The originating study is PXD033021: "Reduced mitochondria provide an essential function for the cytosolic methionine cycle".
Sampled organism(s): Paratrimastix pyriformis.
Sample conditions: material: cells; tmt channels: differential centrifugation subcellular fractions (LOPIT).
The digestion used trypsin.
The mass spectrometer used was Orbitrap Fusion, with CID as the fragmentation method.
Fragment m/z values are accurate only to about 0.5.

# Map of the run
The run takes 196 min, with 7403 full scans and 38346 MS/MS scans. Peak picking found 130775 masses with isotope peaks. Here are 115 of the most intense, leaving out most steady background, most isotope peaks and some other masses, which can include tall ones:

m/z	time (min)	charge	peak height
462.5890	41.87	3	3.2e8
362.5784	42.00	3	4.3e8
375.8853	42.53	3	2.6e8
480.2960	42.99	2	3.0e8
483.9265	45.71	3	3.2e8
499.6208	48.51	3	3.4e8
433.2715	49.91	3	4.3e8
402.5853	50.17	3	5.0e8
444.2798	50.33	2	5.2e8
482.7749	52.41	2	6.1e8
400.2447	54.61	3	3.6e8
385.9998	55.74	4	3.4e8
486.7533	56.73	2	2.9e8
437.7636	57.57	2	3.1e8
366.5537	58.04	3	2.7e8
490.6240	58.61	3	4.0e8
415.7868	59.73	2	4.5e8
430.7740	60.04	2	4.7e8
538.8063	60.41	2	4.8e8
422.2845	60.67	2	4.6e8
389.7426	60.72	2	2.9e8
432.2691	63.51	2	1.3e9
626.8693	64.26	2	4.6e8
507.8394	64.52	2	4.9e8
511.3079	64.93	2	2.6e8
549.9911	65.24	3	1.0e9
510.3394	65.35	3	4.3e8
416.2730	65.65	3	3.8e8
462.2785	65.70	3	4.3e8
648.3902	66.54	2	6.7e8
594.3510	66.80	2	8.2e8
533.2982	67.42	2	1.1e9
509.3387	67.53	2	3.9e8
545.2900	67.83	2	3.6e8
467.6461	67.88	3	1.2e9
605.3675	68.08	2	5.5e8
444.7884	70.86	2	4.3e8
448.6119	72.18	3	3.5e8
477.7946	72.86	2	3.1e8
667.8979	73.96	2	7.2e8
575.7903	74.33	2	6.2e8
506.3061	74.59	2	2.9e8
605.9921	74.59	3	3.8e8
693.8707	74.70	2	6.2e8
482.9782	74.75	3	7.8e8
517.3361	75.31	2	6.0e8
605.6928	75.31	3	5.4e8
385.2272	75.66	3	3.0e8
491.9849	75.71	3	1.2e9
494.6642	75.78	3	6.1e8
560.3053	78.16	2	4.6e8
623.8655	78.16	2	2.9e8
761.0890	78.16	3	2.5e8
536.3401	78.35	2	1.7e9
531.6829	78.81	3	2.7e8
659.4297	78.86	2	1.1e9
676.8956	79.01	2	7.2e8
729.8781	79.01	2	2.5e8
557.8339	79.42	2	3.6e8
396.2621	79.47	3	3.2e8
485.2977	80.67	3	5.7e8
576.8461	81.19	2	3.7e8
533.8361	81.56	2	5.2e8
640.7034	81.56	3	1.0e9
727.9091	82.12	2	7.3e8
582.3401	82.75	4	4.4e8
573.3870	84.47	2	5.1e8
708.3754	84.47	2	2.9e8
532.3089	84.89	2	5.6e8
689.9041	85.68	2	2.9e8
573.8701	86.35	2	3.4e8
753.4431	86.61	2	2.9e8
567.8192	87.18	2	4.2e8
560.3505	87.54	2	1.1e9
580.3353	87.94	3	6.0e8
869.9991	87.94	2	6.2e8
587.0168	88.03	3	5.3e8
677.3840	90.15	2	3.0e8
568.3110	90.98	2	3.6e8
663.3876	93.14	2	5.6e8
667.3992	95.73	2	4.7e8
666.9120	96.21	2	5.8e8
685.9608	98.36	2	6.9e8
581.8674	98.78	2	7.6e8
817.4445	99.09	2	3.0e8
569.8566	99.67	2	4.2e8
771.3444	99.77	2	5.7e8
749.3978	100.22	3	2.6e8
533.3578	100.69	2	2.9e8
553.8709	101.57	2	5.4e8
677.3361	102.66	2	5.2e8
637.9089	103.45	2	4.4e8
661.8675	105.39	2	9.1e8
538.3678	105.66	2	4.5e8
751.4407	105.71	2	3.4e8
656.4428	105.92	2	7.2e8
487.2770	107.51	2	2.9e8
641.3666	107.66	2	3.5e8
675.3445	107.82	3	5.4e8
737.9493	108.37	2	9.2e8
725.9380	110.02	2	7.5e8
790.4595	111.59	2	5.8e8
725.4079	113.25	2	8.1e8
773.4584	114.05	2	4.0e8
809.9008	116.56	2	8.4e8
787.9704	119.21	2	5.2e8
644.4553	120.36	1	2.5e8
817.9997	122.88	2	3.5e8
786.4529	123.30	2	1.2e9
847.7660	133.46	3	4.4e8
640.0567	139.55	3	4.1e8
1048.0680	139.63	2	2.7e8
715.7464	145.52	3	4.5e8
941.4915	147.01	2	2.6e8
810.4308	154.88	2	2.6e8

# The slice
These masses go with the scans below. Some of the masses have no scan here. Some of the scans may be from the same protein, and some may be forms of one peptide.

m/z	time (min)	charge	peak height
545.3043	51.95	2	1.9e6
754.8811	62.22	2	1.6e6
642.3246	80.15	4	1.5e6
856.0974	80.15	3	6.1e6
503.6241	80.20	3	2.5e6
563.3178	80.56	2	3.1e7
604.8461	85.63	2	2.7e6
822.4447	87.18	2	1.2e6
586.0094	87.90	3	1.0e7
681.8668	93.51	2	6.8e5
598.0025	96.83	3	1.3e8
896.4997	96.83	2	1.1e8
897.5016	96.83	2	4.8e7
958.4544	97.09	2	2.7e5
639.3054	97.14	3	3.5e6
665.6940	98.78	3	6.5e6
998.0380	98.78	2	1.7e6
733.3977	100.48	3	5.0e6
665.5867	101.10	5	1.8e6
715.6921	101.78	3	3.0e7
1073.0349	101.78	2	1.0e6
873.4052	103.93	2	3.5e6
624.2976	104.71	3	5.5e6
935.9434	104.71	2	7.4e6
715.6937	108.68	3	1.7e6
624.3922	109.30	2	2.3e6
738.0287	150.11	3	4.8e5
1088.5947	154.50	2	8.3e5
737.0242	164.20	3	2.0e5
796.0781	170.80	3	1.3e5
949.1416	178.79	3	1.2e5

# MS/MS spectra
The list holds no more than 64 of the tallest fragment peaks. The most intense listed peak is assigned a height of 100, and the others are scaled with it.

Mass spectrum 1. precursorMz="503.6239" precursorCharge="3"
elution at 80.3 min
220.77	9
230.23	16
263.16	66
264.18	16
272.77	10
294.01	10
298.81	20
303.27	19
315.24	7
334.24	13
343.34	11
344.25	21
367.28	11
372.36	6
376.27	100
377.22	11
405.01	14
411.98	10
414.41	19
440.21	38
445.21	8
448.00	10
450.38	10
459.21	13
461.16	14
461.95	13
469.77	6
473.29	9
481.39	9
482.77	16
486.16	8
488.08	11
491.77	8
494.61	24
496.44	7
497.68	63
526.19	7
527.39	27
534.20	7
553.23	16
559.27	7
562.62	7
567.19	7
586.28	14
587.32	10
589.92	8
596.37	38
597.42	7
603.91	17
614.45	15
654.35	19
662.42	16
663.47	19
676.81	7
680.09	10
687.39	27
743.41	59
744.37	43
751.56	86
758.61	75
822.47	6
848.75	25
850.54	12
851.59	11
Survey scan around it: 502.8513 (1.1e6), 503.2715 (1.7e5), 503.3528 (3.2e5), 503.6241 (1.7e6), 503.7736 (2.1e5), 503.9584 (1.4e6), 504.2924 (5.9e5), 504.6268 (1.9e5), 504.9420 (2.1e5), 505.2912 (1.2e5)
Suggested sequence: (+229.16)-LALC(+57.02)APTLHGAR
Estimated confidence: 99%
Source protein: Mannosyl-oligosaccharide glucosidase (PAPYR_18, A0ABQ8UWK2)
Peak assignments: y4(2+) (220.77), y3 (303.27), a1 (315.24), b1 (343.34), y7(2+) (376.27), y8(2+) (411.98), b2 (414.41), y4 (440.21), b7-18(2+) (469.77), y9(2+) (491.77), precursor-18(3+) (497.68), b3 (527.39), y5 (553.23), b9(2+) (603.91), y6 (654.35), b4 (687.39), y7 (751.56), b5 (758.61), y8 (822.47)

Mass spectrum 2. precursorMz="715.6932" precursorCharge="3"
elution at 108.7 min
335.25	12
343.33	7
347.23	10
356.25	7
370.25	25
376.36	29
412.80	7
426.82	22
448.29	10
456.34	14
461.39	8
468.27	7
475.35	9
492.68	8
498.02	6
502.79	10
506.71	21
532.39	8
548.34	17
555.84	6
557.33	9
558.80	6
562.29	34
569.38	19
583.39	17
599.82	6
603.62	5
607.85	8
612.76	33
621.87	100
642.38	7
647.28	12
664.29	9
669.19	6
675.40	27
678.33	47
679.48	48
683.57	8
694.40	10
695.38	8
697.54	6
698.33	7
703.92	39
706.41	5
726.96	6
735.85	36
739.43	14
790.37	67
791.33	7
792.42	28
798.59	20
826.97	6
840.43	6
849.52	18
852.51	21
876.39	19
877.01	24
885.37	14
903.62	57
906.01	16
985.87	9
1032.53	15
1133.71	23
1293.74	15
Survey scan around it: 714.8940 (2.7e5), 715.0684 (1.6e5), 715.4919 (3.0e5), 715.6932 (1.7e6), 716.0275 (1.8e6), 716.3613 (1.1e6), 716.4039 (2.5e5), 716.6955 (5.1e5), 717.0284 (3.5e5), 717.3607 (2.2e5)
Suggested sequence: (+229.16)-THDGVLC(+57.02)TEIDLNLC(+57.02)R
Estimated confidence: 99%
Source protein: Beta-alanine synthase (PAPYR_7641, A0ABQ8UCJ0)
Peak assignments: y2 (335.25), b5(2+) (370.25), b6(2+) (426.82), y3 (448.29), b2 (468.27), b7(2+) (506.71), b8-18(2+) (548.34), b8(2+) (557.33), y4 (562.29), b3 (583.39), b9-18(2+) (612.76), b9(2+) (621.87), y10(2+) (647.28), y5 (675.40), b10(2+) (678.33), y11(2+) (703.92), b11-18(2+) (726.96), b11(2+) (735.85), b5 (739.43), y6 (790.37), y6+i (791.33), b12(2+) (792.42), b13-18(2+) (840.43), b13(2+) (849.52), b6 (852.51), y7 (903.62), b14(2+) (906.01), b15(2+) (985.87), y8 (1032.53), y9 (1133.71), y10 (1293.74)

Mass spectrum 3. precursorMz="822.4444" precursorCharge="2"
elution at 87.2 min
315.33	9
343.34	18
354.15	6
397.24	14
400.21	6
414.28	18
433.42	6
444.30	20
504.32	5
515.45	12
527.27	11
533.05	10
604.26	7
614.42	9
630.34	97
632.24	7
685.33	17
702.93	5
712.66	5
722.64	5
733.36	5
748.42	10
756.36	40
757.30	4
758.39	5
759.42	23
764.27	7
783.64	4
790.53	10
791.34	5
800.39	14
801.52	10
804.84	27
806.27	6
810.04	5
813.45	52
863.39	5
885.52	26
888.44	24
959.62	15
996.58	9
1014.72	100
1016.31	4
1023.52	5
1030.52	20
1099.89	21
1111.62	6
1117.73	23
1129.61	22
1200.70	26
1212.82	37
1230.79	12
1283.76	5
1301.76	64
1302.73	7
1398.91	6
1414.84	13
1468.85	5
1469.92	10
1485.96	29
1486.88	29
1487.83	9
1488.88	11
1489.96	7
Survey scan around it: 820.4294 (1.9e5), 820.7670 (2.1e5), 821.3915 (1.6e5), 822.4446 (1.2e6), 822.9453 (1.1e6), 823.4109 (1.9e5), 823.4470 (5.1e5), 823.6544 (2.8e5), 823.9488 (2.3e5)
Suggested sequence: (+229.16)-LTADEEAASLPAAR
Estimated confidence: 99%
Source protein: Mannosyl-oligosaccharide glucosidase (PAPYR_18, A0ABQ8UWK2)
Peak assignments: a1 (315.33), b1 (343.34), y4-17 (397.24), y4 (414.28), b2 (444.30), b3 (515.45), y5 (527.27), y6 (614.42), b4 (630.34), y7 (685.33), y8 (756.36), y8+i (757.30), b5 (759.42), precursor-18(2+) (813.45), y9 (885.52), b6 (888.44), b7 (959.62), y10-18 (996.58), y10 (1014.72), b8 (1030.52), y11-18 (1111.62), b9 (1117.73), y11 (1129.61), y12 (1200.70), b10-18 (1212.82), b10 (1230.79), y13-18 (1283.76), y13 (1301.76), y13+i (1302.73), b12 (1398.91), b13 (1469.92)

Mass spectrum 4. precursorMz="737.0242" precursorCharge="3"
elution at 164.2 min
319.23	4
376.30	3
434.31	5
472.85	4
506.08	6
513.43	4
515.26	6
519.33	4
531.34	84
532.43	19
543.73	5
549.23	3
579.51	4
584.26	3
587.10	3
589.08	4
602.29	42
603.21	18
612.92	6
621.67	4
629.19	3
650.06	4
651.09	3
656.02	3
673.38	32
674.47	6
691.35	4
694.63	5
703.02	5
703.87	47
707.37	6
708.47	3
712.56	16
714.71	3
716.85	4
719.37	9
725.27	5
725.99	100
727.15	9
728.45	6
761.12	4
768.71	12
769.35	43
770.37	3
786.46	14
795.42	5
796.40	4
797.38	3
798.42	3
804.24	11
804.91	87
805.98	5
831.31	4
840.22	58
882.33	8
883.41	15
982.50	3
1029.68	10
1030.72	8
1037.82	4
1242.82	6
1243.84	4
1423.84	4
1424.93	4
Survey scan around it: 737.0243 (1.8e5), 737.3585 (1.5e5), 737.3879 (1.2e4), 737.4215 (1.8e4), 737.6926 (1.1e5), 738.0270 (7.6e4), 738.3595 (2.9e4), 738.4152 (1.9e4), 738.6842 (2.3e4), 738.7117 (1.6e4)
Suggested sequence: (+229.16)-DFGWFFGSSYLAAPN(+0.98)GSR
Estimated confidence: 40%
Not ruled out: other [60%]
Source protein: Beta-alanine synthase (PAPYR_7641, A0ABQ8UCJ0), if the peptide is right
Peak assignments: y3 (319.23), y4 (434.31), y5 (531.34), y5+i (532.43), b3 (549.23), y6-18 (584.26), y6 (602.29), y6+i (603.21), y7 (673.38), y7+i (674.47), b10(2+) (712.56), b11(2+) (769.35), y8 (786.46), b12-18(2+) (795.42), b12(2+) (804.24), b13(2+) (840.22), b5 (882.33), b6 (1029.68), b6+i (1030.72), b10 (1423.84)

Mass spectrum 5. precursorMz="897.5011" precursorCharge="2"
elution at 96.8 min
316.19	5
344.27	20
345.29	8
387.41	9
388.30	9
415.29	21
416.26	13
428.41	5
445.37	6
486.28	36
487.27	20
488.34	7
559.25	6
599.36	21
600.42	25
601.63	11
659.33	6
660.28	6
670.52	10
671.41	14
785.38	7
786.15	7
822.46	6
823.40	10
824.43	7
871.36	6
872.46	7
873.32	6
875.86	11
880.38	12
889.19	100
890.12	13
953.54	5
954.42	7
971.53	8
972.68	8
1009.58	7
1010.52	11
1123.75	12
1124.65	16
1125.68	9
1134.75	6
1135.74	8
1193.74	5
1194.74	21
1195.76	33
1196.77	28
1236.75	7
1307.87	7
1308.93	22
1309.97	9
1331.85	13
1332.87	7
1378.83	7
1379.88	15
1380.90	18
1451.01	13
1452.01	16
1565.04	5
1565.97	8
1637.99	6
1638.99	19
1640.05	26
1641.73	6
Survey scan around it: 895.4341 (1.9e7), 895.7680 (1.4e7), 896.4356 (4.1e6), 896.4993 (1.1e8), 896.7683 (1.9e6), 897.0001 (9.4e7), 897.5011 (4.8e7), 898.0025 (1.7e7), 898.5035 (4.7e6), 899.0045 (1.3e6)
Suggested sequence: (+229.16)-NAAIAN(+0.98)SVYTIGVNR as its M+1 isotope
Estimated confidence: 90%
Source protein: Beta-alanine synthase (PAPYR_7641, A0ABQ8UCJ0)
Peak assignments: a1 (316.19), b1 (344.27), a2 (387.41), b2 (415.29), y4-17 (428.41), y4 (445.37), b3 (486.28), b4 (599.36), y6 (659.33), b5 (670.52), b6 (785.38), y7 (822.46), b7 (872.46), b8-18 (953.54), b8-17 (954.42), b8 (971.53), y10 (1123.75), b9 (1134.75), y11 (1194.74), y12 (1307.87), b11-17 (1331.85), b11-17+i (1332.87), y13 (1378.83)

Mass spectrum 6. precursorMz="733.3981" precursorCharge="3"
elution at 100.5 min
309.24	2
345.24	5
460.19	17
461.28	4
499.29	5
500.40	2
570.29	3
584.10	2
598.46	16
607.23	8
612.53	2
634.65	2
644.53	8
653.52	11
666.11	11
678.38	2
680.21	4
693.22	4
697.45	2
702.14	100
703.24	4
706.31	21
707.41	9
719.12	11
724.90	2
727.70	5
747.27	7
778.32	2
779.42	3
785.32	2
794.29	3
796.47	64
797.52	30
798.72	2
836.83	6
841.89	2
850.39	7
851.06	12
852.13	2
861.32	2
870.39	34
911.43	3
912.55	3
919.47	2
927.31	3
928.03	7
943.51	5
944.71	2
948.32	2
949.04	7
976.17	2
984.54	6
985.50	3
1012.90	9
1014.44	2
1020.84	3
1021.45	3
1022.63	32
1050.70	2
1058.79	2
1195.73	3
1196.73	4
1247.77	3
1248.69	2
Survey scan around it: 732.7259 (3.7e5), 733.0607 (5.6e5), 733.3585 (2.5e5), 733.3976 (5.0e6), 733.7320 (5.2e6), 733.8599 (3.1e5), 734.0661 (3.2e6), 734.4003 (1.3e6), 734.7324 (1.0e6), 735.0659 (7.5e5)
Suggested sequence: (+229.16)-DDFVPQTVRDPSLPVAGR
Estimated confidence: 99%
Source protein: Beta-alanine synthase (PAPYR_7641, A0ABQ8UCJ0)
Peak assignments: b1 (345.24), b2 (460.19), b2+i (461.28), y5 (499.29), y5+i (500.40), b3 (607.23), b9(2+) (644.53), a4 (678.38), b10(2+) (702.14), b4 (706.31), b4+i (707.41), y8-17 (779.42), y8 (796.47), y8+i (797.52), b13(2+) (850.39), y16(2+) (870.39), y9 (911.43), b17(2+) (1012.90), b7-18 (1014.44)

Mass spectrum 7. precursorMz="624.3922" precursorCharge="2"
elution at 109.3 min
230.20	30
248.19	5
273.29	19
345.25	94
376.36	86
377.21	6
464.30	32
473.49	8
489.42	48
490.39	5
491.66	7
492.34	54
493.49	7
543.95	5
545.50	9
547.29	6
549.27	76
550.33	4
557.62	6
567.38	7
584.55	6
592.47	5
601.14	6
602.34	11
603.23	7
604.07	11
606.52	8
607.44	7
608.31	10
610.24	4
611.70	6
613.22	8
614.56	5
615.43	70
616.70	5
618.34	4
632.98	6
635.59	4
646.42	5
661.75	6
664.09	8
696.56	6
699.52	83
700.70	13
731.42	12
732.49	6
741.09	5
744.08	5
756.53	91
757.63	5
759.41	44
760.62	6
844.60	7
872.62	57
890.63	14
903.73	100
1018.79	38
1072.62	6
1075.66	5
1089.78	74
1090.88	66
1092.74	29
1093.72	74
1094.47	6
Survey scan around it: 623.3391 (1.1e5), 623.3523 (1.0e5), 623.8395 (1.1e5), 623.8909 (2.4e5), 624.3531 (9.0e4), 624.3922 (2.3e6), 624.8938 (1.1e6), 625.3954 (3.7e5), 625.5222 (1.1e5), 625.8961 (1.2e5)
Suggested sequence: (+229.16)-DFGPLLK(+229.16)
Estimated confidence: 99%
Source protein: Sodium:proton antiporter (PAPYR_11688, A0ABQ8U5Q8)
Peak assignments: b1 (345.25), y1 (376.36), y1+i (377.21), a2 (464.30), y2 (489.42), y2+i (490.39), b2 (492.34), b2+i (493.49), b3 (549.27), b3+i (550.33), y3-18 (584.55), y3 (602.34), precursor-18(2+) (615.43), b4 (646.42), y4 (699.52), y4+i (700.70), a5 (731.42), y5 (756.53), y5+i (757.63), b5 (759.41), a6 (844.60), b6 (872.62), y6 (903.73)

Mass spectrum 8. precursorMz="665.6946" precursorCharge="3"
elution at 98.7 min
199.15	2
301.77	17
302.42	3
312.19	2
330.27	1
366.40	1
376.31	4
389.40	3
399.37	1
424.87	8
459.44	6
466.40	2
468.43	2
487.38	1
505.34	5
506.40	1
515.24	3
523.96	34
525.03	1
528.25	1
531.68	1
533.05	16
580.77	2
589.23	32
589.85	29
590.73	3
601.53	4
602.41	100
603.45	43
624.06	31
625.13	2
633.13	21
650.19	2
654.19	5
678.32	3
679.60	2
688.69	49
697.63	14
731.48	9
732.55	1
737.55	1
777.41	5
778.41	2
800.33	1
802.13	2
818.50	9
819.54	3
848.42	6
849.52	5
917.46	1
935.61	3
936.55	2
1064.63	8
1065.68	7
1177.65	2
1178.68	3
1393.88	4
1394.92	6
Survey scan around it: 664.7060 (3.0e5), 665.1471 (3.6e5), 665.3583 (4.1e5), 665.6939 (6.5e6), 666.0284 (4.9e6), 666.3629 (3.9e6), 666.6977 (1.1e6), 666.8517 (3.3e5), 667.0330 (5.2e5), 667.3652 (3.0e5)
Suggested sequence: (+229.16)-EGVYVASELSEPEK(+229.16)
Estimated confidence: 99%
Source protein: Stromal cell-derived factor 2 (PAPYR_3825, A0ABQ8UPZ2)
Peak assignments: y3(2+) (301.77), y1 (376.31), b6(2+) (424.87), b7-18(2+) (459.44), b7(2+) (468.43), y2 (505.34), y2+i (506.40), b3 (515.24), b8-18(2+) (523.96), b8(2+) (533.05), b9(2+) (589.23), y3 (602.41), y3+i (603.45), b10-18(2+) (624.06), b10(2+) (633.13), b4 (678.32), b11-18(2+) (688.69), b11(2+) (697.63), y4 (731.48), y4+i (732.55), b5 (777.41), b5+i (778.41), y5 (818.50), y5+i (819.54), b6 (848.42), b7 (935.61), b8 (1064.63), b9 (1177.65), b11 (1393.88)

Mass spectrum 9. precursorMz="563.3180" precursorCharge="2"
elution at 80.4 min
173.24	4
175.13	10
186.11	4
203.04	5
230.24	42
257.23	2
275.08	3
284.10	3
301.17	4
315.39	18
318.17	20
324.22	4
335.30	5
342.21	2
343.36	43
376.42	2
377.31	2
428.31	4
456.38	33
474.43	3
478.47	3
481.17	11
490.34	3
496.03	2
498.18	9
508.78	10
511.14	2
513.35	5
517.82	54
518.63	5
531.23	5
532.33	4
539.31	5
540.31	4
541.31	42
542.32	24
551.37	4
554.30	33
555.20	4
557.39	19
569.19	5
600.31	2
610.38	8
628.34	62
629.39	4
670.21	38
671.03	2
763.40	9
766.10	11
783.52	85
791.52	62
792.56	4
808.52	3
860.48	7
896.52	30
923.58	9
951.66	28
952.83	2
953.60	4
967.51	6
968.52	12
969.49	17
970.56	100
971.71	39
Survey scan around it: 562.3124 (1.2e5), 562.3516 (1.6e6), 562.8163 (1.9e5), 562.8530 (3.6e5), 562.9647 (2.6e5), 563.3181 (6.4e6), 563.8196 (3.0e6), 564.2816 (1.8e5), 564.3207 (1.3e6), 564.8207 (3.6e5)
Suggested sequence: (+229.16)-LLTAYC(+57.02)R
Estimated confidence: 99%
Source protein: Beta-alanine synthase (PAPYR_7641, A0ABQ8UCJ0)
Peak assignments: y1 (175.13), a1 (315.39), y2-17 (318.17), y2 (335.30), b1 (343.36), a2 (428.31), b2 (456.38), y3-17 (481.17), y3 (498.18), b3-18 (539.31), precursor-18(2+) (554.30), b3 (557.39), y4 (569.19), b4-18 (610.38), b4 (628.34), b4+i (629.39), y5 (670.21), y5+i (671.03), y6 (783.52), b5 (791.52), b5+i (792.56), a6 (923.58), b6 (951.66), b6+i (952.83)

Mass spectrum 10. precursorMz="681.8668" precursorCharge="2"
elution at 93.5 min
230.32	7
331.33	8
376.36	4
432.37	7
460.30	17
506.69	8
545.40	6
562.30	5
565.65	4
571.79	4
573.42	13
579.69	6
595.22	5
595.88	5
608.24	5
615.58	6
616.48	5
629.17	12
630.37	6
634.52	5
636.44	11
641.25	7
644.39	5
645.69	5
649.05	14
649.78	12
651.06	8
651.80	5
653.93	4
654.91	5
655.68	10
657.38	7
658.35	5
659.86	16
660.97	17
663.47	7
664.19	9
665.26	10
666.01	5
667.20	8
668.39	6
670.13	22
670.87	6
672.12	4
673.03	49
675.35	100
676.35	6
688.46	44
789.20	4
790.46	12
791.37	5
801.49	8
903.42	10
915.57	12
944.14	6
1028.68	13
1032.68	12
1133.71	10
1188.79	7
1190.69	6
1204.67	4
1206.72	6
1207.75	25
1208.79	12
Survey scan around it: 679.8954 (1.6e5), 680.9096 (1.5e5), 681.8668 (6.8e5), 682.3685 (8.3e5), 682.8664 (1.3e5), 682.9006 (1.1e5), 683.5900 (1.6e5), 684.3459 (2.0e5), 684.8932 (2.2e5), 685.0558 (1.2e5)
Relative to scan 2, the neutral mass is about 782.34 Da lighter. Shared peaks include scan 2's y4, y5, y6, y7 and y8.
Suggested sequence: (+229.16)-TEIDLNLC(+57.02)R
Estimated confidence: 99%
Source protein: Beta-alanine synthase (PAPYR_7641, A0ABQ8UCJ0)
Peak assignments: b1 (331.33), a2 (432.37), b2 (460.30), y4 (562.30), b3 (573.42), y5-18 (657.38), precursor-18(2+) (673.03), y5 (675.35), y5+i (676.35), b4 (688.46), y6 (790.46), y6+i (791.37), b5 (801.49), y7 (903.42), b6 (915.57), b7 (1028.68), y8 (1032.68), b8 (1188.79)

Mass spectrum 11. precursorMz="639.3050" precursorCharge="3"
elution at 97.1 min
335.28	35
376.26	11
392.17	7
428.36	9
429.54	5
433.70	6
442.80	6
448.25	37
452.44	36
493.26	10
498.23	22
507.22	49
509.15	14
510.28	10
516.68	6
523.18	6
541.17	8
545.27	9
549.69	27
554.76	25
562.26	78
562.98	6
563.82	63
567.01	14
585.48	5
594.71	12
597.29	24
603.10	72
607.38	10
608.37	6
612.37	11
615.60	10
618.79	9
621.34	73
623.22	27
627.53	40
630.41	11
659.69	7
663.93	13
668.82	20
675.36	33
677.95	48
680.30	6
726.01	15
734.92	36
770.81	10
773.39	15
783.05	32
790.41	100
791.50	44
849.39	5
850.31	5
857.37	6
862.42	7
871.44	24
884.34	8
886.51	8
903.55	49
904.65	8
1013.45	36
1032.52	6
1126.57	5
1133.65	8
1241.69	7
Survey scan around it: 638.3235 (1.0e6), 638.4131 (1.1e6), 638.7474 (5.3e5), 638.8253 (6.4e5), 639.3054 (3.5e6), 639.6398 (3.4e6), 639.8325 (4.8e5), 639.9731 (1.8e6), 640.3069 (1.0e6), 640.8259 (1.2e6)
Compared with scan 2, this peptide measures about 229.16 Da lighter. Recurring here: that scan's y2, y3, y4, y5, y6, y7, y8 and y9. Shifted by that mass, divided by the ion's charge: scan 2's b6 to 623.22, b7(2+) to 392.17, b8(2+) to 442.80, b9(2+) to 507.22, b10(2+) to 563.82.
Suggested sequence: THDGVLC(+57.02)TEIDLNLC(+57.02)R
Estimated confidence: 99%
Source protein: Beta-alanine synthase (PAPYR_7641, A0ABQ8UCJ0)
Peak assignments: y2 (335.28), b7(2+) (392.17), b8-18(2+) (433.70), b8(2+) (442.80), y3 (448.25), y7(2+) (452.44), b9-18(2+) (498.23), b9(2+) (507.22), y8(2+) (516.68), y4-17 (545.27), b10-18(2+) (554.76), y4 (562.26), b10(2+) (563.82), b11-18(2+) (612.37), b11(2+) (621.34), b6 (623.22), b12-18(2+) (668.82), y5 (675.36), b12(2+) (677.95), b13-18(2+) (726.01), b13(2+) (734.92), y6 (790.41), b15-18(2+) (862.42), b15(2+) (871.44), b8 (884.34), y7-17 (886.51), y7 (903.55), y7+i (904.65), b9 (1013.45), y8 (1032.52), b10 (1126.57), y9 (1133.65), b11 (1241.69)

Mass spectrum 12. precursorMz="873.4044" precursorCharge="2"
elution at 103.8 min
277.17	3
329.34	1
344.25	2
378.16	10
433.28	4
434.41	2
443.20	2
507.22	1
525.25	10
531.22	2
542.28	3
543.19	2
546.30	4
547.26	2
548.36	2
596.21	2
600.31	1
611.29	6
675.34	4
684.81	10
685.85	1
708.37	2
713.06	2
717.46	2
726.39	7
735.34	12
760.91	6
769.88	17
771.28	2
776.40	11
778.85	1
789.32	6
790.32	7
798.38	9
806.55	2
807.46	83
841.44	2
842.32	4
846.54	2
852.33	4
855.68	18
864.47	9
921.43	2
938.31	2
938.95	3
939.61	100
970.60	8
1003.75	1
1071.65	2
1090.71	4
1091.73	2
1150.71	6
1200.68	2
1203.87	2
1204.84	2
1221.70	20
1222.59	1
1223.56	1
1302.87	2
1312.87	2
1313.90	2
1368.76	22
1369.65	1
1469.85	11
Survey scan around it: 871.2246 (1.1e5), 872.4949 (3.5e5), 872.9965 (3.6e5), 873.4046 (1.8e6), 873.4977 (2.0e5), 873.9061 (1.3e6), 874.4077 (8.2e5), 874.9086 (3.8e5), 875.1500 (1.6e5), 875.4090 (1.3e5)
Suggested sequence: (+229.16)-VGC(+57.02)ETYPNAFTSGN
Estimated confidence: 99%
Source protein: Beta-alanine synthase (PAPYR_7641, A0ABQ8UCJ0)
Peak assignments: y3 (277.17), y4 (378.16), y5 (525.25), b3 (546.30), y6 (596.21), b4 (675.34), b5 (776.40), y8-18 (789.32), y8-17 (790.32), y8 (807.46), precursor-18(2+) (864.47), b6 (939.61), y9 (970.60), y10 (1071.65), b8 (1150.71), b9-18 (1203.87), b9-18+i (1204.84), b9 (1221.70), b9+i (1222.59), b10 (1368.76), b10+i (1369.65), b11 (1469.85)

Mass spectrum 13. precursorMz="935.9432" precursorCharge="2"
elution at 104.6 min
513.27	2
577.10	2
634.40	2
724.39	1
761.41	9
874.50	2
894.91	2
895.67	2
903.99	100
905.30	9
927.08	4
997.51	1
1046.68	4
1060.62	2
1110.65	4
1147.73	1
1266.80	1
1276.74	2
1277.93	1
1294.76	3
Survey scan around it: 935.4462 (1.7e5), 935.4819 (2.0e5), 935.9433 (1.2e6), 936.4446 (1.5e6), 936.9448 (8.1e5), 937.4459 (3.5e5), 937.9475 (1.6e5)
Suggested sequence: (+229.16)-QC(+57.02)QDIWSFPM(+15.99)TGR
Estimated confidence: 90%
Source protein: Beta-alanine synthase (PAPYR_7641, A0ABQ8UCJ0)
Peak assignments: b4 (761.41), b5 (874.50), precursor-18(2+) (927.08), b6 (1060.62), y9 (1110.65), b8-18 (1276.74), b8-18+i (1277.93), b8 (1294.76)

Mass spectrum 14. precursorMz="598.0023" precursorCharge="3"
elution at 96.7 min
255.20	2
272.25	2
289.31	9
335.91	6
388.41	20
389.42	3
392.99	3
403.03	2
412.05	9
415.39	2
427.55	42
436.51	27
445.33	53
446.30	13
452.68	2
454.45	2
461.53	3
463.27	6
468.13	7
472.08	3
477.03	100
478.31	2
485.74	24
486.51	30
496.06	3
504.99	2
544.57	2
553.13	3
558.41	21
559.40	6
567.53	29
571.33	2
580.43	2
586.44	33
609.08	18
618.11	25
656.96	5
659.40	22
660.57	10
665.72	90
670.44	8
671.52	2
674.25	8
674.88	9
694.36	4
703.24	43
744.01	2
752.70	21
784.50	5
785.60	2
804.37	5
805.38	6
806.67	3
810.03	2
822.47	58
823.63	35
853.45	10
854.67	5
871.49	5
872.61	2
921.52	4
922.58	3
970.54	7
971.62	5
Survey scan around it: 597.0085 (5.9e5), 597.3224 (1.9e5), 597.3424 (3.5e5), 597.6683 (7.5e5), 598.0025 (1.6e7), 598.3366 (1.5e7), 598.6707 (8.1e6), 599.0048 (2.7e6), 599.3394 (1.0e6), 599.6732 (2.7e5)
Suggested sequence: (+229.16)-NAAIANSVYTIGVNR
Estimated confidence: 99%
Source protein: Beta-alanine synthase (PAPYR_7641, A0ABQ8UCJ0)
Peak assignments: y2 (289.31), y3 (388.41), y3+i (389.42), y7(2+) (412.05), b7-18(2+) (427.55), b7(2+) (436.51), y4 (445.33), y4+i (446.30), y8(2+) (461.53), b8-18(2+) (477.03), b8(2+) (485.74), b3 (486.51), y5 (558.41), y5+i (559.40), b9(2+) (567.53), b10-18(2+) (609.08), b10(2+) (618.11), y6 (659.40), y6+i (660.57), b11-18(2+) (665.72), b5 (670.44), b5+i (671.52), b12(2+) (703.24), b13(2+) (752.70), b6 (784.50), b6+i (785.60), y7 (822.47), y7+i (823.63), b7-18 (853.45), b7 (871.49), b7+i (872.61), y8 (921.52), b8 (970.54), b8+i (971.62)

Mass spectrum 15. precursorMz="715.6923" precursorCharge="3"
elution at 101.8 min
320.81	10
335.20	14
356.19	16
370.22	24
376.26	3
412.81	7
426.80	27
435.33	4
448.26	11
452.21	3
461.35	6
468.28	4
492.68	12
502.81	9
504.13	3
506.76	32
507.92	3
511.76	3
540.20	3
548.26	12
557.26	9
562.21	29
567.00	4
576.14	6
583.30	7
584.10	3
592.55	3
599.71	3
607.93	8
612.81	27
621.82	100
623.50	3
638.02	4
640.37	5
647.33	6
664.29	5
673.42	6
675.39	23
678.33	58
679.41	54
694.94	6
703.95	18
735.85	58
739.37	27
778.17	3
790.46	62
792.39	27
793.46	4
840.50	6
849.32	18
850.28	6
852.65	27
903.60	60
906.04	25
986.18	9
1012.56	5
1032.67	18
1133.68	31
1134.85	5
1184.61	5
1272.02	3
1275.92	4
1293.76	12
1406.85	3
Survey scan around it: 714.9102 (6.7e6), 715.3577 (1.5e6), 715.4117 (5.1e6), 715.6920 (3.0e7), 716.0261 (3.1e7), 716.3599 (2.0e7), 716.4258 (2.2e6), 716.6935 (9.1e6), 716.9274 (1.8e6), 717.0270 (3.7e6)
The same precursor as scan 2, but 7 min earlier. The peaks in common include scan 2's y5, y6, y7, y8, y9, y10, y10(2+) and y11(2+).
Suggested sequence: (+229.16)-THDGVLC(+57.02)TEIDLNLC(+57.02)R
Estimated confidence: 99%
Source protein: Beta-alanine synthase (PAPYR_7641, A0ABQ8UCJ0)
Peak assignments: b4(2+) (320.81), y2 (335.20), b5(2+) (370.22), b6(2+) (426.80), y3 (448.26), b2 (468.28), b7(2+) (506.76), b8-18(2+) (548.26), b8(2+) (557.26), y4 (562.21), b3 (583.30), b3+i (584.10), b9-18(2+) (612.81), b9(2+) (621.82), b4 (640.37), y10(2+) (647.33), y5 (675.39), b10(2+) (678.33), y11-18(2+) (694.94), y11(2+) (703.95), b11(2+) (735.85), b5 (739.37), y6 (790.46), b12(2+) (792.39), b13-18(2+) (840.50), b13(2+) (849.32), b6 (852.65), y7 (903.60), b14(2+) (906.04), b15(2+) (986.18), b7 (1012.56), y8 (1032.67), y9 (1133.68), y9+i (1134.85), y10 (1293.76), y11 (1406.85)

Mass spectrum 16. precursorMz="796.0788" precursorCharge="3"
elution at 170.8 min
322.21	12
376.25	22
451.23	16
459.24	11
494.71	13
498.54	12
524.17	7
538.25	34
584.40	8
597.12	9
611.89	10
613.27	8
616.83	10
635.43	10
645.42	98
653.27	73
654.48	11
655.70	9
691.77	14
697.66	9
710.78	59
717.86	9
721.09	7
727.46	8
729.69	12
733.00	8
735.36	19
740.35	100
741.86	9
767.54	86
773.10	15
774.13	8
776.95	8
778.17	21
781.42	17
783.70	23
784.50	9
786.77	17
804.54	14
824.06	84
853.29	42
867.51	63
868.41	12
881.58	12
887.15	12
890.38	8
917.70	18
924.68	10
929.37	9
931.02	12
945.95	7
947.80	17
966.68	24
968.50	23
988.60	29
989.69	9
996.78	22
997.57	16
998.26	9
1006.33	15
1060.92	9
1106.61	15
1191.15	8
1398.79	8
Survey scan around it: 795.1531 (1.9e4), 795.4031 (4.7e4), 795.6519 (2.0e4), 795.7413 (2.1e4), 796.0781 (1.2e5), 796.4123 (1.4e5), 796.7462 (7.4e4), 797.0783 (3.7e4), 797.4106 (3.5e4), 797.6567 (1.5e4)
Suggested sequence: (+229.16)-GGSLFLLADEGMLLSDSEFR
Estimated confidence: 99%
Source protein: Serine/threonine-protein kinase CTR1 (PAPYR_2470, A0ABQ8UR81)
Peak assignments: y2 (322.21), y3 (451.23), y4 (538.25), b10(2+) (616.83), b11(2+) (645.42), y5 (653.27), b12(2+) (710.78), y13(2+) (735.36), y6 (740.35), b13(2+) (767.54), b6 (804.54), b14(2+) (824.06), y7 (853.29), b15(2+) (867.51), b7 (917.70), b17(2+) (968.50), b8 (988.60), b8+i (989.69), b19(2+) (1106.61)

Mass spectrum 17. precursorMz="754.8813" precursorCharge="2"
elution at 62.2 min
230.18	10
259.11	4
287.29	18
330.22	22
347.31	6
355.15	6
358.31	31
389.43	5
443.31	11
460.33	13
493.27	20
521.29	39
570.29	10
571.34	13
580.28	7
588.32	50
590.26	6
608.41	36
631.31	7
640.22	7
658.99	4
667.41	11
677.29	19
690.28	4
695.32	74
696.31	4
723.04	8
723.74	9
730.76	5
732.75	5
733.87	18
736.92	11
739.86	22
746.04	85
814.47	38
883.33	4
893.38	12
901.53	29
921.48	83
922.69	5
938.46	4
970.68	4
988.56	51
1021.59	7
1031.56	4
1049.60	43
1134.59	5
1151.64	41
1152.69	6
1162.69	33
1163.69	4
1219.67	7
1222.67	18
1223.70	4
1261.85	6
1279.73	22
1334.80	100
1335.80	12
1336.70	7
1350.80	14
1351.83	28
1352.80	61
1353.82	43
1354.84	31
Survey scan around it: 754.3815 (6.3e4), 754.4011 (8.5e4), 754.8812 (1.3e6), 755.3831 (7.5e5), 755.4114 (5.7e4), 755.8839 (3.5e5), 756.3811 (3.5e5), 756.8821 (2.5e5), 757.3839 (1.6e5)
Suggested sequence: (+229.16)-GAYSSPEQLGDR
Estimated confidence: 99%
Source protein: Peptidase M16C associated domain-containing protein (PAPYR_8697, A0ABQ8UEQ7)
Peak assignments: b1 (287.29), a2 or y3-17 (330.22), y3 (347.31), b2 (358.31), y4-17 (443.31), y4 (460.33), a3 (493.27), b3 (521.29), y5-18 (570.29), y5-17 (571.34), a4 (580.28), y5 (588.32), b4-18 (590.26), b4 (608.41), a5 (667.41), b5-18 (677.29), b5 (695.32), b5+i (696.31), precursor-18(2+) (746.04), y7 (814.47), y8 (901.53), b7 (921.48), y9-18 (970.68), y9 (988.56), a8 (1021.59), b8-18 (1031.56), b8 (1049.60), y10 (1151.64), y10+i (1152.69), b9 (1162.69), b9+i (1163.69), b10 (1219.67), y11 (1222.67), y11+i (1223.70), b11 (1334.80), b11+i (1335.80)

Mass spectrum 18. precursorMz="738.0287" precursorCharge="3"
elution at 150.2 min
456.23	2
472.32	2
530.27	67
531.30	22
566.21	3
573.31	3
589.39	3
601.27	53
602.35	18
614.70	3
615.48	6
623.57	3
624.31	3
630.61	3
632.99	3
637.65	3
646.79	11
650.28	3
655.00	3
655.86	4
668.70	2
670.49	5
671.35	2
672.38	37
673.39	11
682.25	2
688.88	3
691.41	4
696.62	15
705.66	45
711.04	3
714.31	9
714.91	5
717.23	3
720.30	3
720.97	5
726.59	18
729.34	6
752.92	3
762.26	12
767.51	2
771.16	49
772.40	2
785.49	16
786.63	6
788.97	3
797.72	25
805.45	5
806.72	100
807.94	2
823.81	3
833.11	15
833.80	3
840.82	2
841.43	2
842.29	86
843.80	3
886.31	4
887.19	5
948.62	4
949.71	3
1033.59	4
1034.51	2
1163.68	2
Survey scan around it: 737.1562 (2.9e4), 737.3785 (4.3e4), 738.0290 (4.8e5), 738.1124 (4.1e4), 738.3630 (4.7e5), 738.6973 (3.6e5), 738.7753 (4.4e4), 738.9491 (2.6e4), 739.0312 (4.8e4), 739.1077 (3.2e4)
Suggested sequence: (+229.16)-DFGW(+3.99)FFGSSYLAAPNGSR
Estimated confidence: 35%
Not ruled out: other [65%]
Source protein: Beta-alanine synthase (PAPYR_7641, A0ABQ8UCJ0), if the peptide is right
Peak assignments: y5 (530.27), y6 (601.27), y6+i (602.35), y7 (672.38), y7+i (673.39), b10-18(2+) (705.66), b10(2+) (714.31), b11(2+) (771.16), y8 (785.49), y8+i (786.63), b12-18(2+) (797.72), b12(2+) (806.72), b13(2+) (842.29), b5 (886.31), y9 (948.62), y9+i (949.71), b6 (1033.59), b6+i (1034.51)

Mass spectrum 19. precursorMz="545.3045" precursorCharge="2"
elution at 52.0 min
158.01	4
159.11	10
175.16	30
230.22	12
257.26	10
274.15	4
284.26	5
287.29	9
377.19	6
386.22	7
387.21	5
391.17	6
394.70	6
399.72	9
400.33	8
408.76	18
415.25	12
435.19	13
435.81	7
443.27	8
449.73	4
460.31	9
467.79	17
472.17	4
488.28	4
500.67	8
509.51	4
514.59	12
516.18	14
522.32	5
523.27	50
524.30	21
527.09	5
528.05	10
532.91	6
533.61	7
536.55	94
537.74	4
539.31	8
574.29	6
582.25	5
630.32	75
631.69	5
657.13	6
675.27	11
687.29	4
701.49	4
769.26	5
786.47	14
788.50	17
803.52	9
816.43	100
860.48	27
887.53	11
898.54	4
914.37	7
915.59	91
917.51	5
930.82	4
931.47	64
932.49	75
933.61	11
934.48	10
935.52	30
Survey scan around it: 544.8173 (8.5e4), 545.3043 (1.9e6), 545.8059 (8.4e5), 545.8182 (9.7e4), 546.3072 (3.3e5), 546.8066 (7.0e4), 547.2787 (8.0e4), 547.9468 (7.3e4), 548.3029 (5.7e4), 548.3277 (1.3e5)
Suggested sequence: (+229.16)-GQTNWVR
Estimated confidence: 99%
Source protein: Stromal cell-derived factor 2 (PAPYR_3825, A0ABQ8UPZ2)
Peak assignments: y1-17 (158.01), W immonium (159.11), y1 (175.16), y2 (274.15), b1 (287.29), b2 (415.25), y3-17 (443.27), y3 (460.31), a3 (488.28), b3 (516.18), precursor-18(2+) (536.55), y4 (574.29), b4 (630.32), y5 (675.27), y6-17 (786.47), y6 (803.52), b5 (816.43), a6 (887.53), b6-17 (898.54), b6 (915.59)

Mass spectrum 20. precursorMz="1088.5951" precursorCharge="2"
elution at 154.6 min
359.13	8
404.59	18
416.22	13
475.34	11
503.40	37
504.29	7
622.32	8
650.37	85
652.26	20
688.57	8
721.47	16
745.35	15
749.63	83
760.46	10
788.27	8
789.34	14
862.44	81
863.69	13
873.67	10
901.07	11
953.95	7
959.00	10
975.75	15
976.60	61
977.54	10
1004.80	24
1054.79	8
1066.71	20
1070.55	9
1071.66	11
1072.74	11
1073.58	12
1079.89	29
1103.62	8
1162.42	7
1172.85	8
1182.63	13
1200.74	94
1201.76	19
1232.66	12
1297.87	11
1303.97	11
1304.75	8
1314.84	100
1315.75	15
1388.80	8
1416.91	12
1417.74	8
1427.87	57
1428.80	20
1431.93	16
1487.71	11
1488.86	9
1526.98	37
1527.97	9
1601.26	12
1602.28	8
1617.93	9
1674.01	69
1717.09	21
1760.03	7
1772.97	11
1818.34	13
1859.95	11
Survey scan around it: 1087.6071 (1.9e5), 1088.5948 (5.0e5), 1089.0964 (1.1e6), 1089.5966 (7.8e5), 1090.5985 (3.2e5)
Suggested sequence: (+229.16)-SSVFVINPVMQWVTPSR
Estimated confidence: 99%
Source protein: Oxidoreductase (PAPYR_3348, A0ABQ8URJ6)
Peak assignments: y3 (359.13), b2 (404.59), a3 (475.34), b3 (503.40), b3+i (504.29), a4 (622.32), b4 (650.37), a5 (721.47), y6 (745.35), b5 (749.63), b6 (862.44), y7 (873.67), b7 (976.60), b7+i (977.54), y8 (1004.80), b8 (1073.58), precursor-18(2+) (1079.89), y9 (1103.62), b9 (1172.85), y10 (1200.74), y10+i (1201.76), b10 (1303.97), y11 (1314.84), y11+i (1315.75), y12 (1427.87), y12+i (1428.80), b11 (1431.93), y13 (1526.98), y13+i (1527.97), b12 (1617.93), y14 (1674.01), b13 (1717.09), y15 (1772.97), b14 (1818.34), y16 (1859.95)

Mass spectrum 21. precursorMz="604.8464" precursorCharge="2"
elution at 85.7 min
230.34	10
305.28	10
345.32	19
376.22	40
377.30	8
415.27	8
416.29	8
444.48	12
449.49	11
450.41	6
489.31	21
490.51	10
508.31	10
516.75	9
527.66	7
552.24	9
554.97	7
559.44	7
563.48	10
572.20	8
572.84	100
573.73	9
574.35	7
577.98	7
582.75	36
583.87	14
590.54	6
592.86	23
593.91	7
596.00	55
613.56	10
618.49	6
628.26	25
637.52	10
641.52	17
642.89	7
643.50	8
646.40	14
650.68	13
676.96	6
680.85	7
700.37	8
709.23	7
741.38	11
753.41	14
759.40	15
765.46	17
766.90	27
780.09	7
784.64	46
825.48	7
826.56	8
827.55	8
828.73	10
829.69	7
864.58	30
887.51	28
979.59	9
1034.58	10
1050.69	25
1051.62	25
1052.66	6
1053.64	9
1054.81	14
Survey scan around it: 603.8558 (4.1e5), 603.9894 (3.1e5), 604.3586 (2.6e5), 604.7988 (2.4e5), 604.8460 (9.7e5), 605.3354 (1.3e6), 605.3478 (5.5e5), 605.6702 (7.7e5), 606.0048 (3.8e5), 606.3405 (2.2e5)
Suggested sequence: (+229.16)-DVTTIQFR
Estimated confidence: 98%
Source protein: Oxidoreductase (PAPYR_3348, A0ABQ8URJ6)
Peak assignments: b1 (345.32), y4 (563.48), precursor-18(2+) (596.00), a4 (618.49), b4 (646.40), b5-18 (741.38), b5 (759.40), y6 (765.46), y7 (864.58), b6 (887.51), b7 (1034.58)

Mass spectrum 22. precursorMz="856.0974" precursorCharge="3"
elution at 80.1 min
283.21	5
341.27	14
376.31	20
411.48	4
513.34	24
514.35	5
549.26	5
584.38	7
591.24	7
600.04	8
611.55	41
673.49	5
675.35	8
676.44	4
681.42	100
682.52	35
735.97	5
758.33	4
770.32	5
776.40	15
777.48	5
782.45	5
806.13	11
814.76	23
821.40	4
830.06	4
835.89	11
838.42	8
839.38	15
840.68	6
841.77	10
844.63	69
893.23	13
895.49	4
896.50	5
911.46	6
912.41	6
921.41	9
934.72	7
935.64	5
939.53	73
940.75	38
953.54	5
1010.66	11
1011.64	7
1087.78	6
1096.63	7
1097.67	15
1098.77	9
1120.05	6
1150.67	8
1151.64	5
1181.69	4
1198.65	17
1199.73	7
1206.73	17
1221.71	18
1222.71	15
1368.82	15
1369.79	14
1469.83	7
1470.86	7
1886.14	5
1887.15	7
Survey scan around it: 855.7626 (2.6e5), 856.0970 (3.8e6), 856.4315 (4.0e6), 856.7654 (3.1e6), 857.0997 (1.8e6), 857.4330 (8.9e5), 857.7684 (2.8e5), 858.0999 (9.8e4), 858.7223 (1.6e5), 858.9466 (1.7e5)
Relative to scan 12, this peptide measures about 820.48 Da heavier. Recurring here: that scan's b4, b5, b6, b8, b9, b10 and b11. Shifted by that mass: that scan's y3 to 1097.67 (y9 here), y4 to 1198.65 (y10 here).
Suggested sequence: (+229.16)-VGC(+57.02)ETYPNAFTSGNGTPAHK(+229.16)
Estimated confidence: 99%
Source protein: Beta-alanine synthase (PAPYR_7641, A0ABQ8UCJ0)
Peak assignments: y4(2+) (341.27), y1 (376.31), y2 (513.34), y2+i (514.35), y9(2+) (549.26), y3 (584.38), y10(2+) (600.04), b9(2+) (611.55), y11(2+) (673.49), b4 (675.35), b4+i (676.44), y4 (681.42), y4+i (682.52), b5-18 (758.33), b5 (776.40), b5+i (777.48), y5 (782.45), y14(2+) (814.76), y6 (839.38), b15(2+) (893.23), a6 (911.46), b6-18 (921.41), b6 (939.53), y7 (953.54), y8 (1010.66), y8+i (1011.64), y9 (1097.67), y9+i (1098.77), b8 (1150.67), b8+i (1151.64), y10-17 (1181.69), y10 (1198.65), y10+i (1199.73), b9 (1221.71), b9+i (1222.71), b10 (1368.82), b10+i (1369.79), b11 (1469.83), b11+i (1470.86)

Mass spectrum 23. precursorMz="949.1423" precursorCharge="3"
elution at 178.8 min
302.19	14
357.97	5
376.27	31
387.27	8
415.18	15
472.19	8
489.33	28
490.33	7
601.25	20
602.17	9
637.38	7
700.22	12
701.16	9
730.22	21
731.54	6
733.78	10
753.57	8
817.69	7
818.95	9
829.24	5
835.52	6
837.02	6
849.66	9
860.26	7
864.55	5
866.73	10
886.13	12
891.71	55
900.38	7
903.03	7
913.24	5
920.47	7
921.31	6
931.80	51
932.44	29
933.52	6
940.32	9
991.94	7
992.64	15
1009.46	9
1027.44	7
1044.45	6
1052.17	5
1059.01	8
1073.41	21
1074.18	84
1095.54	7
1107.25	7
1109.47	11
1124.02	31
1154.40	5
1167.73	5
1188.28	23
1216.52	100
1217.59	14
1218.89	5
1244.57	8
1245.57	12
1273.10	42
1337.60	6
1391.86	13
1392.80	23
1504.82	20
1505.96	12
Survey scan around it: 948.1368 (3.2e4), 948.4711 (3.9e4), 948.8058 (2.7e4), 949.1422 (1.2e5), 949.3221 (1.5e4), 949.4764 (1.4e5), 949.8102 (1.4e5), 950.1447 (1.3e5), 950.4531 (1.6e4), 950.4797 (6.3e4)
Suggested sequence: (+42.01)-MQIGEVYSGFLLQEIHEVPEIESR
Estimated confidence: 99%
Source protein: Peptidase M16C associated domain-containing protein (PAPYR_8697, A0ABQ8UEQ7)
Peak assignments: b2 (302.19), a3 (387.27), b3 (415.18), b4 (472.19), y12(3+) (489.33), b5 (601.25), b5+i (602.17), b6 (700.22), y6 (730.22), y12(2+) (733.78), y7 (829.24), y23(3+) (891.71), b8-18 (932.44), b8-18+i (933.52), y8-18 or y16-17(2+) (940.32), y17(2+) (991.94), b17(2+) (1009.46), y18(2+) (1073.41), y9 (1095.54), b19(2+) (1107.25), b10 (1154.40), y21(2+) (1216.52), y22(2+) (1273.10), y11 (1337.60)

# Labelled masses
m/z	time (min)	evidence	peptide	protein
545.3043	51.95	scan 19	(+229.16)-GQTNWVR	Stromal cell-derived factor 2 (A0ABQ8UPZ2)
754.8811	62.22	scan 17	(+229.16)-GAYSSPEQLGDR	Peptidase M16C associated domain-containing protein (A0ABQ8UEQ7)
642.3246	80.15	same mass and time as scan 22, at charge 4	(+229.16)-VGC(+57.02)ETYPNAFTSGNGTPAHK(+229.16)	Beta-alanine synthase (A0ABQ8UCJ0)
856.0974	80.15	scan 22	(+229.16)-VGC(+57.02)ETYPNAFTSGNGTPAHK(+229.16)	Beta-alanine synthase (A0ABQ8UCJ0)
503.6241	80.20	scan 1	(+229.16)-LALC(+57.02)APTLHGAR	Mannosyl-oligosaccharide glucosidase (A0ABQ8UWK2)
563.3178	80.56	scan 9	(+229.16)-LLTAYC(+57.02)R	Beta-alanine synthase (A0ABQ8UCJ0)
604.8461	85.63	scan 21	(+229.16)-DVTTIQFR	Oxidoreductase (A0ABQ8URJ6)
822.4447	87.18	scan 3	(+229.16)-LTADEEAASLPAAR	Mannosyl-oligosaccharide glucosidase (A0ABQ8UWK2)
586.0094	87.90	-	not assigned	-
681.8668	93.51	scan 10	(+229.16)-TEIDLNLC(+57.02)R	Beta-alanine synthase (A0ABQ8UCJ0)
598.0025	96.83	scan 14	(+229.16)-NAAIANSVYTIGVNR	Beta-alanine synthase (A0ABQ8UCJ0)
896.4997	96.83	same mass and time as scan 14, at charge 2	(+229.16)-NAAIANSVYTIGVNR	Beta-alanine synthase (A0ABQ8UCJ0)
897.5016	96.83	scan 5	(+229.16)-NAAIAN(+0.98)SVYTIGVNR as its M+1 isotope	Beta-alanine synthase (A0ABQ8UCJ0)
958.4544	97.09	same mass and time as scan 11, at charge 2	THDGVLC(+57.02)TEIDLNLC(+57.02)R	Beta-alanine synthase (A0ABQ8UCJ0)
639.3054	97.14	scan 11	THDGVLC(+57.02)TEIDLNLC(+57.02)R	Beta-alanine synthase (A0ABQ8UCJ0)
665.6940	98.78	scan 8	(+229.16)-EGVYVASELSEPEK(+229.16)	Stromal cell-derived factor 2 (A0ABQ8UPZ2)
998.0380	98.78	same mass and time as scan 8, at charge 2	(+229.16)-EGVYVASELSEPEK(+229.16)	Stromal cell-derived factor 2 (A0ABQ8UPZ2)
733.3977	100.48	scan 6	(+229.16)-DDFVPQTVRDPSLPVAGR	Beta-alanine synthase (A0ABQ8UCJ0)
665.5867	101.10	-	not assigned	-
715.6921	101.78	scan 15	(+229.16)-THDGVLC(+57.02)TEIDLNLC(+57.02)R	Beta-alanine synthase (A0ABQ8UCJ0)
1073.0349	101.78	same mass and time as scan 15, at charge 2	(+229.16)-THDGVLC(+57.02)TEIDLNLC(+57.02)R	Beta-alanine synthase (A0ABQ8UCJ0)
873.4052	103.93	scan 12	(+229.16)-VGC(+57.02)ETYPNAFTSGN	Beta-alanine synthase (A0ABQ8UCJ0)
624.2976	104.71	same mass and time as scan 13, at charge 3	(+229.16)-QC(+57.02)QDIWSFPM(+15.99)TGR	Beta-alanine synthase (A0ABQ8UCJ0)
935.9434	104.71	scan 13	(+229.16)-QC(+57.02)QDIWSFPM(+15.99)TGR	Beta-alanine synthase (A0ABQ8UCJ0)
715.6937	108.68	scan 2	(+229.16)-THDGVLC(+57.02)TEIDLNLC(+57.02)R	Beta-alanine synthase (A0ABQ8UCJ0)
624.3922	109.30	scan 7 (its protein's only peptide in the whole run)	(+229.16)-DFGPLLK(+229.16)	Sodium:proton antiporter (A0ABQ8U5Q8) (rests on one peptide)
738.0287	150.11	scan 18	(+229.16)-DFGW(+3.99)FFGSSYLAAPNGSR (only a guess)	Beta-alanine synthase (A0ABQ8UCJ0), if the peptide is right
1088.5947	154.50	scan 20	(+229.16)-SSVFVINPVMQWVTPSR	Oxidoreductase (A0ABQ8URJ6)
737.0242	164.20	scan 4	(+229.16)-DFGWFFGSSYLAAPN(+0.98)GSR (only a guess)	Beta-alanine synthase (A0ABQ8UCJ0), if the peptide is right
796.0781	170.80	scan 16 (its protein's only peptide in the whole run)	(+229.16)-GGSLFLLADEGMLLSDSEFR	Serine/threonine-protein kinase CTR1 (A0ABQ8UR81) (rests on one peptide)
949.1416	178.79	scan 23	(+42.01)-MQIGEVYSGFLLQEIHEVPEIESR	Peptidase M16C associated domain-containing protein (A0ABQ8UEQ7)

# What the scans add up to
- Scans 1 and 3: 2 peptides of Mannosyl-oligosaccharide glucosidase (PAPYR_18, A0ABQ8UWK2). These scans cover residues 139-150 and 265-278 of its 820 residues.
- Scans 2, 5, 6, 9, 10, 11, 12, 13, 14, 15 and 22: 8 peptides of Beta-alanine synthase (PAPYR_7641, A0ABQ8UCJ0). These scans cover residues 277-311, 336-364 and 371-395 of its 410 residues. Scans 4 and 18 may belong here too.
- Scans 8 and 19: 2 peptides of Stromal cell-derived factor 2 (PAPYR_3825, A0ABQ8UPZ2). These scans cover residues 161-167 and 216-229 of its 287 residues.
- Scans 17 and 23: 2 peptides of Peptidase M16C associated domain-containing protein (PAPYR_8697, A0ABQ8UEQ7). These scans cover residues 1-24 and 168-179 of its 1475 residues.
- Scans 20 and 21: 2 peptides of Oxidoreductase (PAPYR_3348, A0ABQ8URJ6). These scans cover residues 364-380 and 710-717 of its 1042 residues.